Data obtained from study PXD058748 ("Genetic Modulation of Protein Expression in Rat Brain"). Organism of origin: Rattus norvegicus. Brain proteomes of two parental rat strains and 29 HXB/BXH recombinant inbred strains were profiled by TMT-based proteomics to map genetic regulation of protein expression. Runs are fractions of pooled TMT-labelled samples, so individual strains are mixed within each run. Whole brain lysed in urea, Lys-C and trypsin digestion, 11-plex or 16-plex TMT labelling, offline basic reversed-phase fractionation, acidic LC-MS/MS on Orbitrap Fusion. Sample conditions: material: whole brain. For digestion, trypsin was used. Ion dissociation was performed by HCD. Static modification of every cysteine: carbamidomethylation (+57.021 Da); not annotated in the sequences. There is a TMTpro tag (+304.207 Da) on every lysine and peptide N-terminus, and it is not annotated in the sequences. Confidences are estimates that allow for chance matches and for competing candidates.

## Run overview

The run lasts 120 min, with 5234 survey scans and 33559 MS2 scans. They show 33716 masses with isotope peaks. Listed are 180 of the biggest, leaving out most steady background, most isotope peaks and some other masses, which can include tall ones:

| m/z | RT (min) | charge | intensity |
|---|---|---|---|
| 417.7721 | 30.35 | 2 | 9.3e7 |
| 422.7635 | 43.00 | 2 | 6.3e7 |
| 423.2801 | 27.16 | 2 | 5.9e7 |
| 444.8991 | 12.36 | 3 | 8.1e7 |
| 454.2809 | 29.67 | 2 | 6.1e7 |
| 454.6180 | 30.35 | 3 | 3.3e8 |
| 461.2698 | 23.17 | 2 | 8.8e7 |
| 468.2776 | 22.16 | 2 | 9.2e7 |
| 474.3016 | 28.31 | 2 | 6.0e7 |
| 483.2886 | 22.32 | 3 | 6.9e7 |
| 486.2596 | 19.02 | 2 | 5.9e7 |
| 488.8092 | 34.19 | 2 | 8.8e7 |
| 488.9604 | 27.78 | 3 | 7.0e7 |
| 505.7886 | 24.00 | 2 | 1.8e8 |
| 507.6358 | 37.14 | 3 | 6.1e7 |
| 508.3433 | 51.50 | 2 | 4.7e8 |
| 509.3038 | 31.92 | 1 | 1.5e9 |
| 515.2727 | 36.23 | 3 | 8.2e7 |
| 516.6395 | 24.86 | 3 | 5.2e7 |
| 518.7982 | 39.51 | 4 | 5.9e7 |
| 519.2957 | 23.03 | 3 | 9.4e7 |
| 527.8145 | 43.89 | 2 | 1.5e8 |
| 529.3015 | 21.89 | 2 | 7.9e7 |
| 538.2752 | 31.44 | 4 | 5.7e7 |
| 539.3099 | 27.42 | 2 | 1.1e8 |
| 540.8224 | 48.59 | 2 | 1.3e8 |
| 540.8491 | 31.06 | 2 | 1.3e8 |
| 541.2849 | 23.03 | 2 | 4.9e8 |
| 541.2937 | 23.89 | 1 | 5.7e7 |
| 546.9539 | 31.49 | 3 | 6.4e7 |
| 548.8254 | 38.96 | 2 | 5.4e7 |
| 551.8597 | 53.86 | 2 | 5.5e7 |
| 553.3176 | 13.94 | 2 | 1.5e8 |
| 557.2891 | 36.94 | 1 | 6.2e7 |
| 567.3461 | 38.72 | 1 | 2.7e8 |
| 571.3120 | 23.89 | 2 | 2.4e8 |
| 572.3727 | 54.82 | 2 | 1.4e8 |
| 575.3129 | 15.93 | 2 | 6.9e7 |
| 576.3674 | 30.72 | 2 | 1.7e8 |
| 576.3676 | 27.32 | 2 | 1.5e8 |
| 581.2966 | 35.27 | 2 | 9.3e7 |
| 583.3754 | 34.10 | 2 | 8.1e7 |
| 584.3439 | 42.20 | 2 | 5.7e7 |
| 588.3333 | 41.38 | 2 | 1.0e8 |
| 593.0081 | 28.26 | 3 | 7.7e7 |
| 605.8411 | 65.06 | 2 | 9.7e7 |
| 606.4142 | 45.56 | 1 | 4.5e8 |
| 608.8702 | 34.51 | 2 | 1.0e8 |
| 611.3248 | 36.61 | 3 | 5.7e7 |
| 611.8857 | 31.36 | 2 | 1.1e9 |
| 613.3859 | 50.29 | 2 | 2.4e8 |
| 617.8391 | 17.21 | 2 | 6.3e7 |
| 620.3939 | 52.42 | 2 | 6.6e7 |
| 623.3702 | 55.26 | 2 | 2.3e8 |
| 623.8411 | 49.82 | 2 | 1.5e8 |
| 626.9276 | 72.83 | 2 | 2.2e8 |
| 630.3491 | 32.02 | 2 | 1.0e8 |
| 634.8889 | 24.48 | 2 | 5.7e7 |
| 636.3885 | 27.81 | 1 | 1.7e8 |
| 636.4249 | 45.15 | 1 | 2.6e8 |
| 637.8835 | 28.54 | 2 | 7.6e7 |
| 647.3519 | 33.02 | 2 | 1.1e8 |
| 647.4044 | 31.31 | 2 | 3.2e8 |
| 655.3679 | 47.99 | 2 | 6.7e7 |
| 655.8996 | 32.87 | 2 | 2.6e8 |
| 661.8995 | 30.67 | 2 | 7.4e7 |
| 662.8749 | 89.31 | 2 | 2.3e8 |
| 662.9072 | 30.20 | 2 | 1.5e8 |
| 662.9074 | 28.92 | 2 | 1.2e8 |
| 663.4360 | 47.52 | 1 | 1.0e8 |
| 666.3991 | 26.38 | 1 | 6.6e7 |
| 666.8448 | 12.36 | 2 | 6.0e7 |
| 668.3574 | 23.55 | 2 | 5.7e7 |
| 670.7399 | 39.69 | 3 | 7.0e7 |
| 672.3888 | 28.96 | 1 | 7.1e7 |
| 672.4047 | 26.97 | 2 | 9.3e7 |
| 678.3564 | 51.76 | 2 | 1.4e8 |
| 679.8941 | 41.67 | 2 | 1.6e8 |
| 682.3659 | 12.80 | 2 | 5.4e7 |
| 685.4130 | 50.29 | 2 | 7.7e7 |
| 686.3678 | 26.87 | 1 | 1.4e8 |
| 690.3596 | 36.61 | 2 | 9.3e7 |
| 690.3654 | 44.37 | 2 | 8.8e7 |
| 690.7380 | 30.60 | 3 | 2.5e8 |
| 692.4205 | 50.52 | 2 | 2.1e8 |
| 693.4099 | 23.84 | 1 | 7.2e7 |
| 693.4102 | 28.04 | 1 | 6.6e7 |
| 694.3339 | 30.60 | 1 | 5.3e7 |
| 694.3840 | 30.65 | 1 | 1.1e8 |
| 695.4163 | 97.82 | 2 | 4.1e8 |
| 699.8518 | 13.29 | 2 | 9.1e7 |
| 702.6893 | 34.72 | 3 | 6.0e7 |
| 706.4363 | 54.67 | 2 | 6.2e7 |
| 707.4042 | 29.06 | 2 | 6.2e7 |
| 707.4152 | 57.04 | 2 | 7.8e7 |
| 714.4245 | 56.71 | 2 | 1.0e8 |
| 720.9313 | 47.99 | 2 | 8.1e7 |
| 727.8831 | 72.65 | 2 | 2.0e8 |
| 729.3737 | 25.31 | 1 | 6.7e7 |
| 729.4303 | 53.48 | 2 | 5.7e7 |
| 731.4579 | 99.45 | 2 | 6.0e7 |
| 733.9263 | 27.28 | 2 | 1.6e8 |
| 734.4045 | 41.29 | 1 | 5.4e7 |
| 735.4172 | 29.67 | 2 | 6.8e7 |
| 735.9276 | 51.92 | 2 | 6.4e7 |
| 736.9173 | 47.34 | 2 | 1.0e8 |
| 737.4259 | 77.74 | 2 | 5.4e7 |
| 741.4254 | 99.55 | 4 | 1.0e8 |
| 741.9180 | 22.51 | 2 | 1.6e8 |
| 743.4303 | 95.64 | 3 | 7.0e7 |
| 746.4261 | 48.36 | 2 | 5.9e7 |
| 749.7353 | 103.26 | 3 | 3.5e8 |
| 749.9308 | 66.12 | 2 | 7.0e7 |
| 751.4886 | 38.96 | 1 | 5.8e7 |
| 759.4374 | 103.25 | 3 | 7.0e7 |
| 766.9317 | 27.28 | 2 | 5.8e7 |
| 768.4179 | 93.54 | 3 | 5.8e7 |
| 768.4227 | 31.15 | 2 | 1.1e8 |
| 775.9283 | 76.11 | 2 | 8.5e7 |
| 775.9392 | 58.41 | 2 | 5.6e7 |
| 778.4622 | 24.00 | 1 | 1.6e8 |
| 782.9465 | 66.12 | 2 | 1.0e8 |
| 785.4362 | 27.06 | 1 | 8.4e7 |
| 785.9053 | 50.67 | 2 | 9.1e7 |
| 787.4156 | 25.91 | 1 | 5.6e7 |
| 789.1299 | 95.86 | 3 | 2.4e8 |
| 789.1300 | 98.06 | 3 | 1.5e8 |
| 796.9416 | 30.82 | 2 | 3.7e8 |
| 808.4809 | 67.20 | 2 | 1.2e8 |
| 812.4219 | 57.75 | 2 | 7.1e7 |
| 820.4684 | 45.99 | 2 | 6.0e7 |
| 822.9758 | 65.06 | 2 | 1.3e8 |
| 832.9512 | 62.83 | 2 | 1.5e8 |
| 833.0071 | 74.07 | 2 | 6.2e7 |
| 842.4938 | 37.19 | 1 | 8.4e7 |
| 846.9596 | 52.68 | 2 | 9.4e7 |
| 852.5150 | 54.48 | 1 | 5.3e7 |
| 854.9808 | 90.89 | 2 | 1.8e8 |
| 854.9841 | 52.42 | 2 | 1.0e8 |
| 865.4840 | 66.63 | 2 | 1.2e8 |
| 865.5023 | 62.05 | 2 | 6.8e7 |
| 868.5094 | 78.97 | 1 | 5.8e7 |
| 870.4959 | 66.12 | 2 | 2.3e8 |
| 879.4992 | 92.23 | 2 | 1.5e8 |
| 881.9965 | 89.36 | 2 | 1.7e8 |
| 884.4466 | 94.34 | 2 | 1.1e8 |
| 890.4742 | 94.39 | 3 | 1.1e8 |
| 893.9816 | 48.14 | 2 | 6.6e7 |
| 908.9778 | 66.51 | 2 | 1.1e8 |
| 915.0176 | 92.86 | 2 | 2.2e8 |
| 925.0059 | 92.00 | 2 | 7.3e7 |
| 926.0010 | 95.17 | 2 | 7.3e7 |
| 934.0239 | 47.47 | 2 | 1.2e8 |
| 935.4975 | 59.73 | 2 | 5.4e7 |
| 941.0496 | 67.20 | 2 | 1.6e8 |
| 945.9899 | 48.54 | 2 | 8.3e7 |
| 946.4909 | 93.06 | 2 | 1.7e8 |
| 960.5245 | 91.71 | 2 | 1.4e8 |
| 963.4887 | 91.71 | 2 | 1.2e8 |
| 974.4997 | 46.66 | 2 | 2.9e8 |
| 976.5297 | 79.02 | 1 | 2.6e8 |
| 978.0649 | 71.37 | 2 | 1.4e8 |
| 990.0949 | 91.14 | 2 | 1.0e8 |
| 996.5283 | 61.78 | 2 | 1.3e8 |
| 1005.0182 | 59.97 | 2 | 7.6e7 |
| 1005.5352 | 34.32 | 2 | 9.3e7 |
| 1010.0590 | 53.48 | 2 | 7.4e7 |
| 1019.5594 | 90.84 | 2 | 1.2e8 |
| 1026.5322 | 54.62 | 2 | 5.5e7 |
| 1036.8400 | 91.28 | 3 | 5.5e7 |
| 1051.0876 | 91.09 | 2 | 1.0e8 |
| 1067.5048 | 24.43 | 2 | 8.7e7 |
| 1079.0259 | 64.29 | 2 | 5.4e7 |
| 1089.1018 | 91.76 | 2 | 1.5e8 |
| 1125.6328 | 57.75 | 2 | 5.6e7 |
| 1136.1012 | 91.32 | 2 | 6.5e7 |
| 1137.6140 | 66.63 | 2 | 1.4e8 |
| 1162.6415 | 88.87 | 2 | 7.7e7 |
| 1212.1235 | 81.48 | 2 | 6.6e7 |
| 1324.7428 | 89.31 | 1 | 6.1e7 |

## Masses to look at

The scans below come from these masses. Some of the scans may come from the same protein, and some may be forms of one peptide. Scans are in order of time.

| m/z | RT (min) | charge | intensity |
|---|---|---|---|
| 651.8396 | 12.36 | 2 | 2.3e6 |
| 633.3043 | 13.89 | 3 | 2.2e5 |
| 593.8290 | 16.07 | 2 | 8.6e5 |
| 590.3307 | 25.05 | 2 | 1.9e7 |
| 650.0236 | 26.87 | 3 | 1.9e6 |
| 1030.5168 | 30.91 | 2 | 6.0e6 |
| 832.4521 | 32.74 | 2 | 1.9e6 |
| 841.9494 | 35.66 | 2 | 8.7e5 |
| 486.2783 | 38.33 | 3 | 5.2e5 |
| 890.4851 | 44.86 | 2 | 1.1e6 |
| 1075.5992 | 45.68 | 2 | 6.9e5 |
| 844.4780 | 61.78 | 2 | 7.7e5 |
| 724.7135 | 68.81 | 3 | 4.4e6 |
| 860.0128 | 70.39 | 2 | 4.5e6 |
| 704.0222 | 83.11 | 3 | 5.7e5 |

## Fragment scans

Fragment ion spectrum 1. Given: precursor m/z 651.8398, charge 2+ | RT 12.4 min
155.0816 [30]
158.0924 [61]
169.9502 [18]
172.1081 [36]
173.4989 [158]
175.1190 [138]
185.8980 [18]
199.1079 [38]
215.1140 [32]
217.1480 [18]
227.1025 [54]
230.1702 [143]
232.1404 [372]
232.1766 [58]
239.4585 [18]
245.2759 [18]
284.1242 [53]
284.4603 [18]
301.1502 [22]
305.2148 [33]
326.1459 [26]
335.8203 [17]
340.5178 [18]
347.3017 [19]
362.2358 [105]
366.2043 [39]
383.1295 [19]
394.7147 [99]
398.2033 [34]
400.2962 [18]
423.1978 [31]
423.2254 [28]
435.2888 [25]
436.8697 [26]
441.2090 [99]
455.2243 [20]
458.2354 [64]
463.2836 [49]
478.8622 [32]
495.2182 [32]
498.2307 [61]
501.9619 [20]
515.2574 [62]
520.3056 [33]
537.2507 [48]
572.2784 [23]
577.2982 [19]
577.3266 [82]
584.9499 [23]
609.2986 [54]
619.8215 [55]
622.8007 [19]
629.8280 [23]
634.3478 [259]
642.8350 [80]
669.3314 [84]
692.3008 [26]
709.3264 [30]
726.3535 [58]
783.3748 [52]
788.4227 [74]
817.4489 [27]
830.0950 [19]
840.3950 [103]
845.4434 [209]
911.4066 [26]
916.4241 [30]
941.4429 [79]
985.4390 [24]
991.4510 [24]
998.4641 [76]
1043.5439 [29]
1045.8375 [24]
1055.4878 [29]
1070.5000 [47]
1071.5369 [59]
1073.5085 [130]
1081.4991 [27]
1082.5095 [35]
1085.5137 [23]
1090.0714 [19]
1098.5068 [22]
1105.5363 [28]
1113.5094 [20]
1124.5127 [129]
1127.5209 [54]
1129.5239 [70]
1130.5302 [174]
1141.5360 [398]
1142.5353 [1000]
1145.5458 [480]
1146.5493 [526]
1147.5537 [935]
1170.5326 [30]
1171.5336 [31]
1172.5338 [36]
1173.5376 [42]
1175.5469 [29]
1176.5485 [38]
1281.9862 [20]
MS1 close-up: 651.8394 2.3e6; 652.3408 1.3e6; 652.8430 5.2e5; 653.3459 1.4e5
Rank 1: GTGGGPGGPEGR (almost certain)
Source protein: Solute carrier family 12 member 9 (Slc12a9, Q66HR0)
Matched peaks: y1-NH3 (158.0924), y1 (175.1190), y2-NH3 (215.1140), y2 (232.1404), int. GPE (284.1242), intact tag (305.2148), b1 (362.2358), a2 (435.2888), y4-NH3 (441.2090), y4 (458.2354), b2 (463.2836), int. PGGPEG (495.2182), y5-NH3 (498.2307), y5 (515.2574), b3 (520.3056), y6 (572.2784), b4 (577.3266), b5 (634.3478), precursor-H2O++ (642.8350), y7 (669.3314), y8-NH3 (709.3264), y8 (726.3535), y9 (783.3748), b7 (788.4227), a8 (817.4489), y10 (840.3950), b8 (845.4434), y11 (941.4429), a10 (1043.5439), b10 (1071.5369)

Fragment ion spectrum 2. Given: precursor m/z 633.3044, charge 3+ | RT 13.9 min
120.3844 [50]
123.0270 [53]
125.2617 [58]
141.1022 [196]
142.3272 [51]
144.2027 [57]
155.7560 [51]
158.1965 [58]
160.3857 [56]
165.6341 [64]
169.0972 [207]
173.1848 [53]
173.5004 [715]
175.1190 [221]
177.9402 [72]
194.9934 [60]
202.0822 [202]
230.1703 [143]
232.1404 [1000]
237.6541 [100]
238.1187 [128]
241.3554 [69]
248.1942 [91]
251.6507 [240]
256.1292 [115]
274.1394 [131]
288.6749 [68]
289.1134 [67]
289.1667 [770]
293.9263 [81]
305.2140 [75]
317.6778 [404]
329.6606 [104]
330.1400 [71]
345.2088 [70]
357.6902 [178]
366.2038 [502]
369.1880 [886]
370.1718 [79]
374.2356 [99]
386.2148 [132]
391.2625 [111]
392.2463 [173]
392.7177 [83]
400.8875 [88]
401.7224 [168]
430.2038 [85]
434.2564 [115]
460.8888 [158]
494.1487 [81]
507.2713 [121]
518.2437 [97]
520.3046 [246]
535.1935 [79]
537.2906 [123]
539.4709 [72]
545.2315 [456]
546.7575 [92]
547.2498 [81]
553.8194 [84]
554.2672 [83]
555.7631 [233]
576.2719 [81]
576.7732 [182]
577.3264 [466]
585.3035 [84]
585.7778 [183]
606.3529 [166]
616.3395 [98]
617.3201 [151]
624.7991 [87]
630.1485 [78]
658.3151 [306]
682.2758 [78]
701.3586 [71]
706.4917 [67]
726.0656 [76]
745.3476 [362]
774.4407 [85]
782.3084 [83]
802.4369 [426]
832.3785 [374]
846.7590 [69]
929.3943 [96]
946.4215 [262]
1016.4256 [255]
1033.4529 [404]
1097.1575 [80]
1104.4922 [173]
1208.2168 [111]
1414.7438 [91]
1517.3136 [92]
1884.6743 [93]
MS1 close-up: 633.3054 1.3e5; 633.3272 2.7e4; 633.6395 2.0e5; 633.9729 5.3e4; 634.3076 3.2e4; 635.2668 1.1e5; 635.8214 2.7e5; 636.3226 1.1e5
Rank 1: SQGGPASNSSLDM[Oxidation]NGR (highly likely)
Source protein: calcium/calmodulin-dependent protein kinase (Camkk2, F1LPT4)
Matched peaks: y1 (175.1190), y2 (232.1404), intact tag (305.2140), b1 (392.2463), b2 (520.3046), b3 (577.3264), b4-H2O (616.3395), b4-NH3 (617.3201), a6 (774.4407), b6 (802.4369)

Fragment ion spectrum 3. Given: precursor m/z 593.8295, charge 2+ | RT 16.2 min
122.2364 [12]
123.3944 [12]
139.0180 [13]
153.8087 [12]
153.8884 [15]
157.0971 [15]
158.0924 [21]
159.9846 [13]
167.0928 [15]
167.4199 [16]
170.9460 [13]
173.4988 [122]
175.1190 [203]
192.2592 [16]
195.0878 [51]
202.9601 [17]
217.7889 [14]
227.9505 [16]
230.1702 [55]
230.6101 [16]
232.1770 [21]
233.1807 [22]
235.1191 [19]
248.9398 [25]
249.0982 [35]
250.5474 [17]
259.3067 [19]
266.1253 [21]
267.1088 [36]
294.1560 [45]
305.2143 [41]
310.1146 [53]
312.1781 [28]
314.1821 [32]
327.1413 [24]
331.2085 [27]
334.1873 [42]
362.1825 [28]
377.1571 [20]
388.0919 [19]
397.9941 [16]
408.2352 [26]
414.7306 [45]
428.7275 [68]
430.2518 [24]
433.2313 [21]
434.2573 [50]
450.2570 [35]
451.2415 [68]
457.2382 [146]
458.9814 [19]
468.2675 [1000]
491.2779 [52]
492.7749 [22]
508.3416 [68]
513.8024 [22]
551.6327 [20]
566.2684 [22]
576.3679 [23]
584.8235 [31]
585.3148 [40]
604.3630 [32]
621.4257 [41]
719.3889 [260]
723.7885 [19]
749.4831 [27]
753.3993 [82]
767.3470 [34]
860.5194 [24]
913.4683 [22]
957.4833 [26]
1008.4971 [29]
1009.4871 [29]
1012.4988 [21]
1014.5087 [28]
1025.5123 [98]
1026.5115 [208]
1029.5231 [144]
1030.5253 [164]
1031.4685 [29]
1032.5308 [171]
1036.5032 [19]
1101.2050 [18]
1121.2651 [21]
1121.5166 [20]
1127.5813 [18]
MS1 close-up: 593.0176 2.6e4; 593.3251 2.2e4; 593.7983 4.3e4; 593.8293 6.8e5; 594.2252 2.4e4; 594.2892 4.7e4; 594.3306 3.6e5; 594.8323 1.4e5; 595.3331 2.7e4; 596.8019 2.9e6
Rank 1: EGIDHGVR (almost certain)
Source protein: Solute carrier family 25 member 25 (Slc25a25, A0A8I6AFK8)
Matched peaks: int. GV (157.0971), y1-NH3 (158.0924), int. HG-CO (167.0928), y1 (175.1190), int. HG (195.0878), int. HGV (294.1560), intact tag (305.2143), int. DHG (310.1146), y3-NH3 (314.1821), y3 (331.2085), b5++ (428.7275), b1 (434.2573), y4-H2O (450.2570), y4-NH3 (451.2415), b6++ (457.2382), y4 (468.2675), b2 (491.2779), y5-NH3 (566.2684), a3 (576.3679), precursor-H2O++ (584.8235), precursor-NH3++ (585.3148), b3 (604.3630), b4 (719.3889), y7 (753.3993), b6 (913.4683)

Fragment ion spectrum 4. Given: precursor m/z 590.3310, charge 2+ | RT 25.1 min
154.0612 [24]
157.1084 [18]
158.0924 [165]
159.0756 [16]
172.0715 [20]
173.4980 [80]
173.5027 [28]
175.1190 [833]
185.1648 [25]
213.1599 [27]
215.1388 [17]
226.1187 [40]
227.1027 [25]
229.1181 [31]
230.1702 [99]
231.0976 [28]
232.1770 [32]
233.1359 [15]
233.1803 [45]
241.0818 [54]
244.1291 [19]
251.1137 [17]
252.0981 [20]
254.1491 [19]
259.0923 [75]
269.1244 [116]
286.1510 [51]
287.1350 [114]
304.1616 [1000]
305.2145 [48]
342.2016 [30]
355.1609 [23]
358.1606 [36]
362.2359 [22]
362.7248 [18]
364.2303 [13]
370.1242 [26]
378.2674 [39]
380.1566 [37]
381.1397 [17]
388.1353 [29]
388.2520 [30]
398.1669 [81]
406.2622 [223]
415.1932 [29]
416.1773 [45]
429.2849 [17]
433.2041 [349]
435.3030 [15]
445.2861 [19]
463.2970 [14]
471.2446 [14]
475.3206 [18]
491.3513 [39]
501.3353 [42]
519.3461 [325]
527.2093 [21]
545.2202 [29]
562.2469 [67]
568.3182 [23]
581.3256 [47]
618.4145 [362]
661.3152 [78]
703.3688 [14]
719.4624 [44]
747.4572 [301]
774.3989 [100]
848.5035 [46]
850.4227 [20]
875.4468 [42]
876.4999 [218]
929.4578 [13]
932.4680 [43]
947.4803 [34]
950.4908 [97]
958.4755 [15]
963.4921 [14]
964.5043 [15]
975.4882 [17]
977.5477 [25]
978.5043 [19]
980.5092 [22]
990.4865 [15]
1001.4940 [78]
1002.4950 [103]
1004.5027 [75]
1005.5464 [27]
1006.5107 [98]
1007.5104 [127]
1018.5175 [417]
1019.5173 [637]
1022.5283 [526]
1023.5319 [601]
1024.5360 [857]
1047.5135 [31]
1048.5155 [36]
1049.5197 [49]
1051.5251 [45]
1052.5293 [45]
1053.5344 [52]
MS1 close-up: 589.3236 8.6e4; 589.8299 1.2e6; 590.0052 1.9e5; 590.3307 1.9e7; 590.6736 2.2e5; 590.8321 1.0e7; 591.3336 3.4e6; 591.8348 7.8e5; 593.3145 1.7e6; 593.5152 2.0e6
Rank 1: TLVEEER (almost certain)
Source protein: SRC kinase signaling inhibitor 1 (Srcin1, Q9QXY2)
Matched peaks: y1-H2O (157.1084), y1-NH3 (158.0924), y1 (175.1190), int. LV-CO (185.1648), int. LV (213.1599), int. VE (229.1181), int. EE-CO (231.0976), int. EE-H2O (241.0818), int. EE (259.0923), y2-H2O (286.1510), y2-NH3 (287.1350), y2 (304.1616), intact tag (305.2145), int. LVE (342.2016), int. VEE (358.1606), int. EEE-H2O (370.1242), a1 (378.2674), int. EEE (388.1353), b1 (406.2622), y3-H2O (415.1932), y3-NH3 (416.1773), y3 (433.2041), int. LVEE (471.2446), a2 (491.3513), b2-H2O (501.3353), b2 (519.3461), y4-NH3 (545.2202), y4 (562.2469), precursor-H2O++ (581.3256), b3 (618.4145), y5 (661.3152), a4 (719.4624), b4 (747.4572), y6 (774.3989), a5 (848.5035), b5 (876.4999), a6 (977.5477), b6 (1005.5464)

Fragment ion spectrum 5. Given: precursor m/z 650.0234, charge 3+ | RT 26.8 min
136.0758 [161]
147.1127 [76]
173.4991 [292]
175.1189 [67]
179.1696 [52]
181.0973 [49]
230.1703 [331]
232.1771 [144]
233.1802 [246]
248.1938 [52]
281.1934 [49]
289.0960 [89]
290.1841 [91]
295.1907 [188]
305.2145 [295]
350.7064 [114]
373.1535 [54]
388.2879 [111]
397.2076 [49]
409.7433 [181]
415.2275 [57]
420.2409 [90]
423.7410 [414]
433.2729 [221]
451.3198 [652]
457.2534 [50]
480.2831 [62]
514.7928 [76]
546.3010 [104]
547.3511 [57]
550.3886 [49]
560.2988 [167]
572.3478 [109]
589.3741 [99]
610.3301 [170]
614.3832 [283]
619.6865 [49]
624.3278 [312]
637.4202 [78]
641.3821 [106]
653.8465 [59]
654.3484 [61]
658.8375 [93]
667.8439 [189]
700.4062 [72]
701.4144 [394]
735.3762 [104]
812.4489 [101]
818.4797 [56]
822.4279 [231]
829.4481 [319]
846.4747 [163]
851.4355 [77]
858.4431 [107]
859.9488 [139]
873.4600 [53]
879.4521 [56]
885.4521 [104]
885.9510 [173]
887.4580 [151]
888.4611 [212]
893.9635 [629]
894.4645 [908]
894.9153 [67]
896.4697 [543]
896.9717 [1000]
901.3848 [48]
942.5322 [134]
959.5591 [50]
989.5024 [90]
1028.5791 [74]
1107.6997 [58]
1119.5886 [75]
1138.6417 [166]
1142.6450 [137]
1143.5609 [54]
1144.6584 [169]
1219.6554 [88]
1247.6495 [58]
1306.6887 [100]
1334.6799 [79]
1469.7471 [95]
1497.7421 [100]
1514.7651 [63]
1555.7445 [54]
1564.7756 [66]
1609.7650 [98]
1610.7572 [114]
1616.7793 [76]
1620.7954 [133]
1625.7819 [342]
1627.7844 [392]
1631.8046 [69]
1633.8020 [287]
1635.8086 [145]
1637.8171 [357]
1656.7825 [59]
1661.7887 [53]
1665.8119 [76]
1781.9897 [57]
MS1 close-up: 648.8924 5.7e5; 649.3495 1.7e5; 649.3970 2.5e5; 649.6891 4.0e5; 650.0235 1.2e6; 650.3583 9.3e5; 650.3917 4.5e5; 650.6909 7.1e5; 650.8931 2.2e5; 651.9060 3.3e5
Rank 1: QRQEICQSYK (almost certain)
Source protein: Annexin A6 (Anxa6, P48037)
Matched peaks: imm Y (136.0758), b2++ (295.1907), intact tag (305.2145), b3-NH3++ (350.7064), b4-NH3++ (415.2275), b4++ (423.7410), b1 (433.2729), y1 (451.3198), b5++ (480.2831), b6++ (560.2988), b2-NH3 (572.3478), b2 (589.3741), y2 (614.3832), b7++ (624.3278), b8-H2O++ (658.8375), b8++ (667.8439), b3-NH3 (700.4062), y3 (701.4144), y4-NH3 (812.4489), a4 (818.4797), b4-NH3 (829.4481), b4 (846.4747), b5-NH3 (942.5322), b5 (959.5591), y5 (989.5024), b6 (1119.5886), a7 (1219.6554), b7 (1247.6495), a8 (1306.6887), b8 (1334.6799), a9 (1469.7471), b9 (1497.7421)

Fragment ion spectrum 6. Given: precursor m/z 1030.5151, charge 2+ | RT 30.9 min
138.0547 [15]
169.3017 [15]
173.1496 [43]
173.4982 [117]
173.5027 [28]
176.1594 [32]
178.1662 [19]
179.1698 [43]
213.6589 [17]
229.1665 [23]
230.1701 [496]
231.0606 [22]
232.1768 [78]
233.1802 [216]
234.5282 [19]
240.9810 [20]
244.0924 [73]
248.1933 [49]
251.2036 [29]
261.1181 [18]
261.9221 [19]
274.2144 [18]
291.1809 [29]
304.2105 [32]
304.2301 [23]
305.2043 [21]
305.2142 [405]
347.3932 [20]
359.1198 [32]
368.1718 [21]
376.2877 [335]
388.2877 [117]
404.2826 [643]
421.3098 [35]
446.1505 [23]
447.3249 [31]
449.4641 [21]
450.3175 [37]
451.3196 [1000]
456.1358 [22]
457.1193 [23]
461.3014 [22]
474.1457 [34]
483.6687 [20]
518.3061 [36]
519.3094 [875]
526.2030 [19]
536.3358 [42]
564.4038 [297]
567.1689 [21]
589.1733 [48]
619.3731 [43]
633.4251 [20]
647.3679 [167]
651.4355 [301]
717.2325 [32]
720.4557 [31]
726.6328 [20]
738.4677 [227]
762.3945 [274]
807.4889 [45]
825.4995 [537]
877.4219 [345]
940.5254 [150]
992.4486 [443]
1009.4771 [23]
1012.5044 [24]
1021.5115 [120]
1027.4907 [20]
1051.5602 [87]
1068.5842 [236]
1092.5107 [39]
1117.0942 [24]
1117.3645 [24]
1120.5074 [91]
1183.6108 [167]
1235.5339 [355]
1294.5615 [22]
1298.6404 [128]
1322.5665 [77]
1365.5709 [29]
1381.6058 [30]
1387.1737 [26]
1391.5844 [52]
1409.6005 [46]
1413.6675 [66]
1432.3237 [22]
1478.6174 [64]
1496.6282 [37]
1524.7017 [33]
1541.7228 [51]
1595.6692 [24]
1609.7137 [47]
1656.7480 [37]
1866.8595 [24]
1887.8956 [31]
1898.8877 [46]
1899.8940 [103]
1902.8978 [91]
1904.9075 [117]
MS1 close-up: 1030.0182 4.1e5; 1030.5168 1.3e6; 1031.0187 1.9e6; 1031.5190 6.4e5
Rank 1: VDQDDDQDSSSLK (almost certain)
Source protein: Ring finger protein 214 (Rnf214, D4A3V4)
Matched peaks: int. DD (231.0606), int. DQ (244.0924), intact tag (305.2142), int. DQD (359.1198), a1 (376.2877), b1 (404.2826), int. DQDS (446.1505), y1 (451.3196), int. DQDD (474.1457), b2 (519.3094), y2 (564.4038), a3 (619.3731), y3-H2O (633.4251), b3 (647.3679), y3 (651.4355), y4-H2O (720.4557), y4 (738.4677), b4 (762.3945), y5-H2O (807.4889), y5 (825.4995), b5 (877.4219), y6 (940.5254), b6 (992.4486), precursor-H2O++ (1021.5115), y7-NH3 (1051.5602), y7 (1068.5842), a7 (1092.5107), b7 (1120.5074), y8 (1183.6108), b8 (1235.5339), y9 (1298.6404), b9 (1322.5665), a10 (1381.6058), b10-H2O (1391.5844), b10 (1409.6005), y10 (1413.6675), b11-H2O (1478.6174), b11 (1496.6282), y11-NH3 (1524.7017), y11 (1541.7228), b12 (1609.7137), y12 (1656.7480)

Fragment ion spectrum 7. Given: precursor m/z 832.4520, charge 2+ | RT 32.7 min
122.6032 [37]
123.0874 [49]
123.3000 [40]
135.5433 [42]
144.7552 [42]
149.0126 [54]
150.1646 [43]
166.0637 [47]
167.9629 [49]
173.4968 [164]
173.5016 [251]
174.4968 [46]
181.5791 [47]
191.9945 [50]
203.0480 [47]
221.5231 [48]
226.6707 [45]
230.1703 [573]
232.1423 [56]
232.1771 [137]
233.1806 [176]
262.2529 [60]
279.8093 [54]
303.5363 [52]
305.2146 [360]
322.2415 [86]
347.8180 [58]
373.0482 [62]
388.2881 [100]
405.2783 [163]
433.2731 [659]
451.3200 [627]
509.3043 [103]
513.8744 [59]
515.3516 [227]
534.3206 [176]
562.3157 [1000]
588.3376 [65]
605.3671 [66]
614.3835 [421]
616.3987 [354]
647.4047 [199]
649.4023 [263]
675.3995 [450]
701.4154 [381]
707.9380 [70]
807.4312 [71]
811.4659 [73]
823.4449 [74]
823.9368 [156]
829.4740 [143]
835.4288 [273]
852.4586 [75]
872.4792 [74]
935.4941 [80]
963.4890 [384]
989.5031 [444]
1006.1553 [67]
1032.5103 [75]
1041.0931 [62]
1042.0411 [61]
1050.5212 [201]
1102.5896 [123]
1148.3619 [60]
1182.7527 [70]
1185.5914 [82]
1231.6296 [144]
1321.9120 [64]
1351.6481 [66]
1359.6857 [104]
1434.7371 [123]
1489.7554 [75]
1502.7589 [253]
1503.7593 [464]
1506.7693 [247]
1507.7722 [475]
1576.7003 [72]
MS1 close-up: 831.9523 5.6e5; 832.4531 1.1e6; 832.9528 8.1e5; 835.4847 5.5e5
Relative to scan 5, the neutral mass is about 284.16 Da lighter. The peaks in common include that scan's b1, y1, y2, y3 and y5. Moved by the same mass: scan 5's b4 to 562.3157 (b2 here), b5 to 675.3995 (b3 here), b6 to 835.4288 (b4 here), b7 to 963.4890 (b5 here), b8 to 1050.5212 (b6 here).
Rank 1: QEICQSYK (almost certain)
Source protein: Annexin A6 (Anxa6, P48037)
Matched peaks: intact tag (305.2146), a1 (405.2783), b1 (433.2731), y1 (451.3200), a2 (534.3206), b2 (562.3157), y2 (614.3835), a3 (647.4047), b3 (675.3995), y3 (701.4154), a4 (807.4312), y4-H2O (811.4659), precursor-H2O++ (823.4449), precursor-NH3++ (823.9368), y4 (829.4740), b4 (835.4288), a5 (935.4941), b5 (963.4890), y5 (989.5031), b6-H2O (1032.5103), b6 (1050.5212), y6 (1102.5896), y7 (1231.6296)

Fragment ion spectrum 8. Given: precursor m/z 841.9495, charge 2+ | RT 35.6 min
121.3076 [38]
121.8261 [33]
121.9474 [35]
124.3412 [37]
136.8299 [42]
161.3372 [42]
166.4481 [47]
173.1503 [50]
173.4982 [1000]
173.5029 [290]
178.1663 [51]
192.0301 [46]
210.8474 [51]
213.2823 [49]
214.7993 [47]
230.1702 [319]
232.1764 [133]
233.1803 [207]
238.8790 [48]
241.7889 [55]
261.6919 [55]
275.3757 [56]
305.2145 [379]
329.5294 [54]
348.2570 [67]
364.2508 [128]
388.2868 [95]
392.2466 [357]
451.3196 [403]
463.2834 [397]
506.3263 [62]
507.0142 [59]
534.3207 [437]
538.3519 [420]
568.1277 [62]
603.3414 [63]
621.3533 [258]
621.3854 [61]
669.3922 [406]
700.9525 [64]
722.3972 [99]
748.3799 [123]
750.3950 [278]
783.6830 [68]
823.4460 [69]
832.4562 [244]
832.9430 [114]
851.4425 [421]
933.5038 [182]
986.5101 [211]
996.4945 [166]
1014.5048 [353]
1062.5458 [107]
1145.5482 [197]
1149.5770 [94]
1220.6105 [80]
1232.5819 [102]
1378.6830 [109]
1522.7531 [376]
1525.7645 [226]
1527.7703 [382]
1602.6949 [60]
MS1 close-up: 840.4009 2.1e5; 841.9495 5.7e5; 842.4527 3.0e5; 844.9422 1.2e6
Rank 1: SAASETYMSK (almost certain)
Source protein: SLIT-ROBO Rho GTPase activating protein 3 (Srgap3, A0A8I6GHT9)
Matched peaks: intact tag (305.2145), a1 (364.2508), b1 (392.2466), y1 (451.3196), b2 (463.2834), a3 (506.3263), b3 (534.3207), y2 (538.3519), b4-H2O (603.3414), b4 (621.3533), y3 (669.3922), a5 (722.3972), b5 (750.3950), a6 (823.4460), y4 (832.4562), precursor-H2O++ (832.9430), b6 (851.4425), y5 (933.5038), a7 (986.5101), b7-H2O (996.4945), b7 (1014.5048), y6 (1062.5458), b8 (1145.5482), y7 (1149.5770), y8 (1220.6105), b9 (1232.5819)

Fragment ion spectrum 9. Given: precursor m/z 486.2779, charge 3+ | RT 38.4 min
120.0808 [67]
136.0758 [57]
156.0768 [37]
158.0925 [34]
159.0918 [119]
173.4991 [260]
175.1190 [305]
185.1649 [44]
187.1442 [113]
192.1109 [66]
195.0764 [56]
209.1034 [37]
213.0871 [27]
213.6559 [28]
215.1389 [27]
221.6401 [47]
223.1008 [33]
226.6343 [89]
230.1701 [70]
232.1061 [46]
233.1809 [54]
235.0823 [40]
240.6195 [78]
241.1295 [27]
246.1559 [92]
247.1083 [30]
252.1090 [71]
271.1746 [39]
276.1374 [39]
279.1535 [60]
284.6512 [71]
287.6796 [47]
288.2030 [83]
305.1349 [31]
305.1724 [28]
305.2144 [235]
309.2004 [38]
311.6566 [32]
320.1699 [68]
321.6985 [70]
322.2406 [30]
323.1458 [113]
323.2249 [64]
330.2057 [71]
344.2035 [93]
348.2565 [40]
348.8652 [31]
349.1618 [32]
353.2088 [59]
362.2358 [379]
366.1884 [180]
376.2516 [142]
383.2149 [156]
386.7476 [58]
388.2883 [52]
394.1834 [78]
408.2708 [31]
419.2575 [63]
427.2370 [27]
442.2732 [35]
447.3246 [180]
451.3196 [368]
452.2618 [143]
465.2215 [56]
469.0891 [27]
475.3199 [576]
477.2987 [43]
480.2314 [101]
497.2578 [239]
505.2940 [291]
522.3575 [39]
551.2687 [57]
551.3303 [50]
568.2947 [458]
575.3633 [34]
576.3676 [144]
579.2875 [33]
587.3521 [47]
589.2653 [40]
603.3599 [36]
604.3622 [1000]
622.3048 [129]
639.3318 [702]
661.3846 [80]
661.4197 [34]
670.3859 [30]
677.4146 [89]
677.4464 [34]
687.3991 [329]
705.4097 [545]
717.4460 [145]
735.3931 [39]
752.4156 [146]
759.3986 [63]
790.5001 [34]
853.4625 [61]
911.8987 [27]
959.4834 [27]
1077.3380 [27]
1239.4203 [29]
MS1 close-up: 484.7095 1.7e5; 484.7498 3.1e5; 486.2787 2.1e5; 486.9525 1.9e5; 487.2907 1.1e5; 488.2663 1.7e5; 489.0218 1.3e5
Rank 1: GLETLAANHAR (almost certain)
Source protein: Tyrosine--tRNA ligase, mitochondrial (Yars2, Q5I0L3)
Matched peaks: y1-NH3 (158.0925), y1 (175.1190), int. TL-CO (187.1442), y3++ (192.1109), int. HA (209.1034), int. TL (215.1389), y4-NH3++ (240.6195), y2 (246.1559), int. NH (252.1090), y5-NH3++ (276.1374), y5++ (284.6512), intact tag (305.2144), y6-NH3++ (311.6566), y6++ (320.1699), int. ANH (323.1458), b1 (362.2358), y3-NH3 (366.1884), y3 (383.2149), int. AANH (394.1834), y8++ (427.2370), a2 (447.3246), b2 (475.3199), y4-NH3 (480.2314), y4 (497.2578), y5-NH3 (551.2687), y5 (568.2947), a3 (576.3676), b3 (604.3622), y6-NH3 (622.3048), y6 (639.3318), a4 (677.4146), b4-H2O (687.3991), b4 (705.4097), y7-NH3 (735.3931), y7 (752.4156), y8 (853.4625)

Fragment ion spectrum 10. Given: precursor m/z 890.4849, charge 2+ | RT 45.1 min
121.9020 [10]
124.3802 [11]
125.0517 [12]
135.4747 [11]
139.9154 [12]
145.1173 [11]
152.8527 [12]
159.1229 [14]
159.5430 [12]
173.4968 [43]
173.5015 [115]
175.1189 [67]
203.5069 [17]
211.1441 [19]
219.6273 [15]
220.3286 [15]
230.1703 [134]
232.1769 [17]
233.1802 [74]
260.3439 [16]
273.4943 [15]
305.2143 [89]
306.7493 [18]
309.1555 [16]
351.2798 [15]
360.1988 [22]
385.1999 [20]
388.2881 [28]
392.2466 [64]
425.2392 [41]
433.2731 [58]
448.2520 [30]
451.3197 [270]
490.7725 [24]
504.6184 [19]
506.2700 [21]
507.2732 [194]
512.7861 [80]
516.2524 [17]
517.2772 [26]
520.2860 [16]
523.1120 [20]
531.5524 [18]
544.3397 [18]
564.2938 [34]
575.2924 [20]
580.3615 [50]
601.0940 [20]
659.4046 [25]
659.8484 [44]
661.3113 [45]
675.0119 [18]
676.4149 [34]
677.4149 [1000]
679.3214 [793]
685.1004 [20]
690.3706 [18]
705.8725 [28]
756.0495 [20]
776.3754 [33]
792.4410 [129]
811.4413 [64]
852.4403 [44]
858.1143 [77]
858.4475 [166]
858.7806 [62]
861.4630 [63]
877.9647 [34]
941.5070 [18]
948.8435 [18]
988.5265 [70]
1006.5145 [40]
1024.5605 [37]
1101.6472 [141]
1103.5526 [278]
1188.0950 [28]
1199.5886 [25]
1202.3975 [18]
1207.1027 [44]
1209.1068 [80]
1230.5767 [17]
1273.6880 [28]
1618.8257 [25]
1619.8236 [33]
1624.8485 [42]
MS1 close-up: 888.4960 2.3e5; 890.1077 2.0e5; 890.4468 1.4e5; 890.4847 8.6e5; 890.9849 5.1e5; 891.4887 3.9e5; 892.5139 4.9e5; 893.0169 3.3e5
Rank 1: SDGDPIVDPEK (almost certain)
Source protein: SWI/SNF related, matrix associated, actin dependent regulator of chromatin, subfamily c, member 2 (Smarcc2, D4A510)
Matched peaks: int. PI (211.1441), intact tag (305.2143), b1 (392.2466), int. DPIV (425.2392), y1 (451.3197), b2 (507.2732), b3 (564.2938), y2 (580.3615), y3-H2O (659.4046), b4-H2O (661.3113), y3 (677.4149), b4 (679.3214), b5 (776.3754), y4 (792.4410), b7 (988.5265), y7 (1101.6472), b8 (1103.5526), y9 (1273.6880)

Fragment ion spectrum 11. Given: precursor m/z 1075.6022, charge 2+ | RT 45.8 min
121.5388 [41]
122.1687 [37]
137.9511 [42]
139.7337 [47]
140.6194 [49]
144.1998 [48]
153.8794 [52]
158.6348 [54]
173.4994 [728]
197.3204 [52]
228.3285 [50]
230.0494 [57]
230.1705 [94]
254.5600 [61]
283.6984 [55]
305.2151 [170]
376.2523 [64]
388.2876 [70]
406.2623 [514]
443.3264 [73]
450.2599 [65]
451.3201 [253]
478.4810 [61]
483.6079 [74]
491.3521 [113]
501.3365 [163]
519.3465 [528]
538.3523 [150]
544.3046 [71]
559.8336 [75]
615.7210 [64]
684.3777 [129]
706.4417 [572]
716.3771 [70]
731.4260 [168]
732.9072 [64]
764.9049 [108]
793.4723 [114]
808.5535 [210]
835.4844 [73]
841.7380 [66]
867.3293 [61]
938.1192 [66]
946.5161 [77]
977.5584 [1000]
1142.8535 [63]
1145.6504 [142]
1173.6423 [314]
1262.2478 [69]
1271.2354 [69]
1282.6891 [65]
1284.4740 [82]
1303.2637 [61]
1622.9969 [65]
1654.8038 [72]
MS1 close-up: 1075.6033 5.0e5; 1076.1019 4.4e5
Rank 1: TLPDSQQVPSSPASK (almost certain)
Source protein: Regulator of G-protein signaling 12 (Rgs12, O08774)
Matched peaks: intact tag (305.2151), b1 (406.2623), y1 (451.3201), a2 (491.3521), b2-H2O (501.3365), b2 (519.3465), y2 (538.3523), y4 (706.4417), b4 (731.4260), y5 (793.4723), b6 (946.5161), y7 (977.5584), a8 (1145.6504), b8 (1173.6423)

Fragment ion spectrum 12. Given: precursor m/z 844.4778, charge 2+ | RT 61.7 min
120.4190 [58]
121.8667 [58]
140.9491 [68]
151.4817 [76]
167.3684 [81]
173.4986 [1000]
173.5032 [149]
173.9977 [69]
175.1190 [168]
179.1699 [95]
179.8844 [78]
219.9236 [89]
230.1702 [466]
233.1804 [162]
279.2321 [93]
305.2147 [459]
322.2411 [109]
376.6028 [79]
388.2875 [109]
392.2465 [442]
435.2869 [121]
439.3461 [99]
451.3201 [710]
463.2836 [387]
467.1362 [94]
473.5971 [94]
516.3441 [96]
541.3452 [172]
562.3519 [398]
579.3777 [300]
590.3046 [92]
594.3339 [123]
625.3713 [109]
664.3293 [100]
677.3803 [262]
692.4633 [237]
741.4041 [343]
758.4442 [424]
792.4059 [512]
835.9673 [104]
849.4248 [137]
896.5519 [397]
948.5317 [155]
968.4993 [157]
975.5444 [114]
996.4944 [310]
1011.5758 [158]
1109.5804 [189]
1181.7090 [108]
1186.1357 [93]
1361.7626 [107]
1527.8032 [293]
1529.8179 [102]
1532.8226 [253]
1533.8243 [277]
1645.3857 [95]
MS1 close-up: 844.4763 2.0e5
Rank 1: SAVDDGFLQK (almost certain)
Source protein: Dopamine beta-hydroxylase (Dbh, Q05754)
Matched peaks: intact tag (305.2147), b1 (392.2465), a2 (435.2869), y1 (451.3201), b2 (463.2836), b3 (562.3519), y2 (579.3777), b4 (677.3803), y3 (692.4633), b5 (792.4059), precursor-NH3++ (835.9673), b6 (849.4248), y5 (896.5519), a7 (968.4993), b7 (996.4944), y6 (1011.5758), b8 (1109.5804)

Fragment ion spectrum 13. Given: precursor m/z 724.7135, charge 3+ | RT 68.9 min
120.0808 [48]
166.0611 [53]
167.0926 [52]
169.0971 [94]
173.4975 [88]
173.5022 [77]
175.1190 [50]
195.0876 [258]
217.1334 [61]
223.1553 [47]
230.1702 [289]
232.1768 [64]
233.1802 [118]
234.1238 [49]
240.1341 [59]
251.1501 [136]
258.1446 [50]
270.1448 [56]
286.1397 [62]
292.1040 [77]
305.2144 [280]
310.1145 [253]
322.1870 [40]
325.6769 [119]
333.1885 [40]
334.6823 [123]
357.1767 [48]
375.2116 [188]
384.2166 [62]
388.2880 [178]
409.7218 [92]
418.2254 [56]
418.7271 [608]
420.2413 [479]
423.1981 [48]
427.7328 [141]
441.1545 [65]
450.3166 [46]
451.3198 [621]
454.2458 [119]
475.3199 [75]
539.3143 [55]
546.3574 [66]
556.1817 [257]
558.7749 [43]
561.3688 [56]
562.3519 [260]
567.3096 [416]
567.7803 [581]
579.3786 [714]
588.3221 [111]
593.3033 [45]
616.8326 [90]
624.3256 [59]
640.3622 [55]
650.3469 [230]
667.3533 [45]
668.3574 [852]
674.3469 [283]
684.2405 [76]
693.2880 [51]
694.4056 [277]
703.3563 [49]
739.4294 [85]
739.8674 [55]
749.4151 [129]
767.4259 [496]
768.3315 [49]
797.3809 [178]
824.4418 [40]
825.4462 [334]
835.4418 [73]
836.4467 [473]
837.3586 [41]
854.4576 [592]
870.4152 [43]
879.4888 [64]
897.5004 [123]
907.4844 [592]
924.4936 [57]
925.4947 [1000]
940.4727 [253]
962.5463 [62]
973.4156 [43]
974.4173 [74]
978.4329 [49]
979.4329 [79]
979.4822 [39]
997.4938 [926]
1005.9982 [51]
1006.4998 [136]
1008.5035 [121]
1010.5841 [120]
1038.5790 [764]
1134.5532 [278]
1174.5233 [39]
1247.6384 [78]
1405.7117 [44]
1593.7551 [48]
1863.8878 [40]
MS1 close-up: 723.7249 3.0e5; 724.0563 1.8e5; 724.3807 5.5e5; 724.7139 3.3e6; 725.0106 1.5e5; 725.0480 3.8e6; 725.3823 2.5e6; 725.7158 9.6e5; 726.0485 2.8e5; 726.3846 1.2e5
Rank 1: DFTVSALHGDMDQK (almost certain)
Source protein: Eukaryotic initiation factor 4A-II (Eif4a2, Q5RKI1)
Matched peaks: imm F (120.0808), int. HG-CO (167.0926), int. HG (195.0876), int. LH-CO (223.1553), int. VSA-H2O (240.1341), int. LH (251.1501), int. VSA (258.1446), intact tag (305.2144), int. HGD (310.1145), int. ALH (322.1870), b1 (420.2413), int. LHGD (423.1981), int. HGDM (441.1545), y1 (451.3198), a2 (539.3143), y7-H2O++ (558.7749), y2-H2O (561.3688), y2-NH3 (562.3519), b2 (567.3096), y7++ (567.7803), y2 (579.3786), b8++ (588.3221), b9++ (616.8326), y8++ (624.3256), a3 (640.3622), b3-H2O (650.3469), b3 (668.3574), b10++ (674.3469), y3 (694.4056), y10++ (703.3563), a4 (739.4294), b11++ (739.8674), b4-H2O (749.4151), b4 (767.4259), b12++ (797.3809), y4 (825.4462), b5-H2O (836.4467), b5 (854.4576), a6 (897.5004), b6-H2O (907.4844), b6 (925.4947), y5 (940.4727), y6-H2O (979.4822), y6 (997.4938), a7 (1010.5841), b7 (1038.5790), y7 (1134.5532), y8 (1247.6384), y10 (1405.7117), b12 (1593.7551)

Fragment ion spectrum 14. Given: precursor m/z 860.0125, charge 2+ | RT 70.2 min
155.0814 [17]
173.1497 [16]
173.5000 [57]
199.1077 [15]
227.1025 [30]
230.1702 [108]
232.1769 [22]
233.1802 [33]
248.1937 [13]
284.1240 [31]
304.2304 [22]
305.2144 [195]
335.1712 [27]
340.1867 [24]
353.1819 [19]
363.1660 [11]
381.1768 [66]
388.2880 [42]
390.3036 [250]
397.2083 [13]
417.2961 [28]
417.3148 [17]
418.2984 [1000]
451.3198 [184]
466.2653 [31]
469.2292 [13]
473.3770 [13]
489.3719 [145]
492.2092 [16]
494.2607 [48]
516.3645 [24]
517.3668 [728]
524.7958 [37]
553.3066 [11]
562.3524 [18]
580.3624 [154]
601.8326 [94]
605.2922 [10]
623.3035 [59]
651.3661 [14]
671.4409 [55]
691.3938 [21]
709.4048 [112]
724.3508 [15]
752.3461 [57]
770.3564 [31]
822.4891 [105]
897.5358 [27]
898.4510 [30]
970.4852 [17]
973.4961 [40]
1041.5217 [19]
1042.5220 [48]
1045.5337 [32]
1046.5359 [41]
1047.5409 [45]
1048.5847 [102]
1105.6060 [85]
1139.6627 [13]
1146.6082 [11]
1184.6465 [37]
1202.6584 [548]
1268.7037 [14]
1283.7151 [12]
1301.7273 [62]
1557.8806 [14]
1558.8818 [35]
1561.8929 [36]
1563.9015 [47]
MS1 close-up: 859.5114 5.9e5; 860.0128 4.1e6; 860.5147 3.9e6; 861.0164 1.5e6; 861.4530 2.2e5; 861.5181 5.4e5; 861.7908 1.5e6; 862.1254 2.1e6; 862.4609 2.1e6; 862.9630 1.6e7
Rank 1: LVPGPELEEK (almost certain)
Source protein: SRC kinase signaling inhibitor 1 (Srcin1, Q9QXY2)
Matched peaks: int. PG (155.0814), int. PE-CO (199.1077), int. PE (227.1025), int. GPE (284.1240), intact tag (305.2144), int. PEL (340.1867), int. PGPE (381.1768), a1 (390.3036), int. GPEL (397.2083), b1 (418.2984), y1 (451.3198), int. PELE (469.2292), a2 (489.3719), int. PGPEL (494.2607), b2 (517.3668), y6++ (524.7958), y7++ (553.3066), y2-H2O (562.3524), y2 (580.3624), y8++ (601.8326), int. PGPELE (623.3035), y9++ (651.3661), b4 (671.4409), y3-H2O (691.3938), y3 (709.4048), y4 (822.4891), b6 (897.5358), y6 (1048.5847), y7 (1105.6060), b8 (1139.6627), y8-H2O (1184.6465), y8 (1202.6584), b9 (1268.7037), y9-H2O (1283.7151), y9 (1301.7273)

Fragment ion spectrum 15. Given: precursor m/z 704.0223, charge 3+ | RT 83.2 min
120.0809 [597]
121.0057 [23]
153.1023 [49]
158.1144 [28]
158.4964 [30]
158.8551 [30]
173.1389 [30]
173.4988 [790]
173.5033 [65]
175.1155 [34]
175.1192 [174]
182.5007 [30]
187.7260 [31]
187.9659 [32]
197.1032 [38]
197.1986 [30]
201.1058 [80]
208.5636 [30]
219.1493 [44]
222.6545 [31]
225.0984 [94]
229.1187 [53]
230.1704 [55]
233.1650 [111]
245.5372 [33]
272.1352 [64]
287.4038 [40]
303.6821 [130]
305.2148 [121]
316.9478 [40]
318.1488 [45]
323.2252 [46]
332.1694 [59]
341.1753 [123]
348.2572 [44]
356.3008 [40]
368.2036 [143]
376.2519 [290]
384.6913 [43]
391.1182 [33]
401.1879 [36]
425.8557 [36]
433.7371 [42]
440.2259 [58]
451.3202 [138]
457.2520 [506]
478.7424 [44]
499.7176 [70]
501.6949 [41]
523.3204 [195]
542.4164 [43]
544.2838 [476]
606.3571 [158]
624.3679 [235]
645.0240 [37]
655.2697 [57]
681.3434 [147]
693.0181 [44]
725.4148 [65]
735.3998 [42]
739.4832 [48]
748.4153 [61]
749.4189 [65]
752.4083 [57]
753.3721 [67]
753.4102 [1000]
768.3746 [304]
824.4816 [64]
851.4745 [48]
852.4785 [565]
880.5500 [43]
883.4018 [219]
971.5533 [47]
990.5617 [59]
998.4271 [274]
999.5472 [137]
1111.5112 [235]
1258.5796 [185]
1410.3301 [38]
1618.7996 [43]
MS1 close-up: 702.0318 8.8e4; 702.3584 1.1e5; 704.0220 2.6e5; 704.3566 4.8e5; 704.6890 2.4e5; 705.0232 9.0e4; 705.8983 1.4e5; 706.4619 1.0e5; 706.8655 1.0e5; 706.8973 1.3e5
Rank 1: AFTEVFLDDSHSPANR (almost certain)
Source protein: Autophagy related 2B (Atg2b, F1MAF8)
Matched peaks: imm F (120.0809), y1 (175.1192), int. SH-CO (197.1032), int. SH (225.0984), int. EV (229.1187), y2-NH3 (272.1352), intact tag (305.2148), y6-H2O++ (332.1694), y6++ (341.1753), a1 (348.2572), b1 (376.2519), y7++ (384.6913), y4-NH3 (440.2259), y4 (457.2520), y9++ (499.7176), b2 (523.3204), y5 (544.2838), b3-H2O (606.3571), b3 (624.3679), y6 (681.3434), a4 (725.4148), b4-H2O (735.3998), b4 (753.4102), y7 (768.3746), a5 (824.4816), b5 (852.4785), y8 (883.4018), a6 (971.5533), y9 (998.4271), b6 (999.5472), y10 (1111.5112), y11 (1258.5796)

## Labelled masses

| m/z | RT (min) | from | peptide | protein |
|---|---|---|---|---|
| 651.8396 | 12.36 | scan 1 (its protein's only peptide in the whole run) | GTGGGPGGPEGR | Slc12a9 (rests on one peptide) |
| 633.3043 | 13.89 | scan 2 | SQGGPASNSSLDM[Oxidation]NGR | Camkk2 |
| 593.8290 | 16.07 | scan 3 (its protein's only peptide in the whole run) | EGIDHGVR | Slc25a25 (rests on one peptide) |
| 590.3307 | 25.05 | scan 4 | TLVEEER | Srcin1 |
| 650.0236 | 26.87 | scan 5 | QRQEICQSYK | Anxa6 |
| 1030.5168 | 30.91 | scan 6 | VDQDDDQDSSSLK | Rnf214 |
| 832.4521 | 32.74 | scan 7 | QEICQSYK | Anxa6 |
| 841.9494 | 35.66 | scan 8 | SAASETYMSK | Srgap3 |
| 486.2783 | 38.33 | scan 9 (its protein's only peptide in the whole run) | GLETLAANHAR | Yars2 (rests on one peptide) |
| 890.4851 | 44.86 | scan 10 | SDGDPIVDPEK | Smarcc2 |
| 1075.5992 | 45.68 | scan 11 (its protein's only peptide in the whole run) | TLPDSQQVPSSPASK | Rgs12 (rests on one peptide) |
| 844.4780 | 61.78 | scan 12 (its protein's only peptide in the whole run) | SAVDDGFLQK | Dbh (rests on one peptide) |
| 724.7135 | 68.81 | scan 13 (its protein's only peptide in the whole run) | DFTVSALHGDMDQK | Eif4a2 (rests on one peptide) |
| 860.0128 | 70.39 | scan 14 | LVPGPELEEK | Srcin1 |
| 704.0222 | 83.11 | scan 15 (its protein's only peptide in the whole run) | AFTEVFLDDSHSPANR | Atg2b (rests on one peptide) |

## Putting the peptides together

- Scans 4 and 14: 2 peptides of SRC kinase signaling inhibitor 1 (Srcin1, Q9QXY2). These scans cover residues 747-753 and 787-796 of its 1197 residues.
- Scans 5 and 7: 2 peptides of Annexin A6 (Anxa6, P48037). These scans cover residues 54-63 of its 673 residues.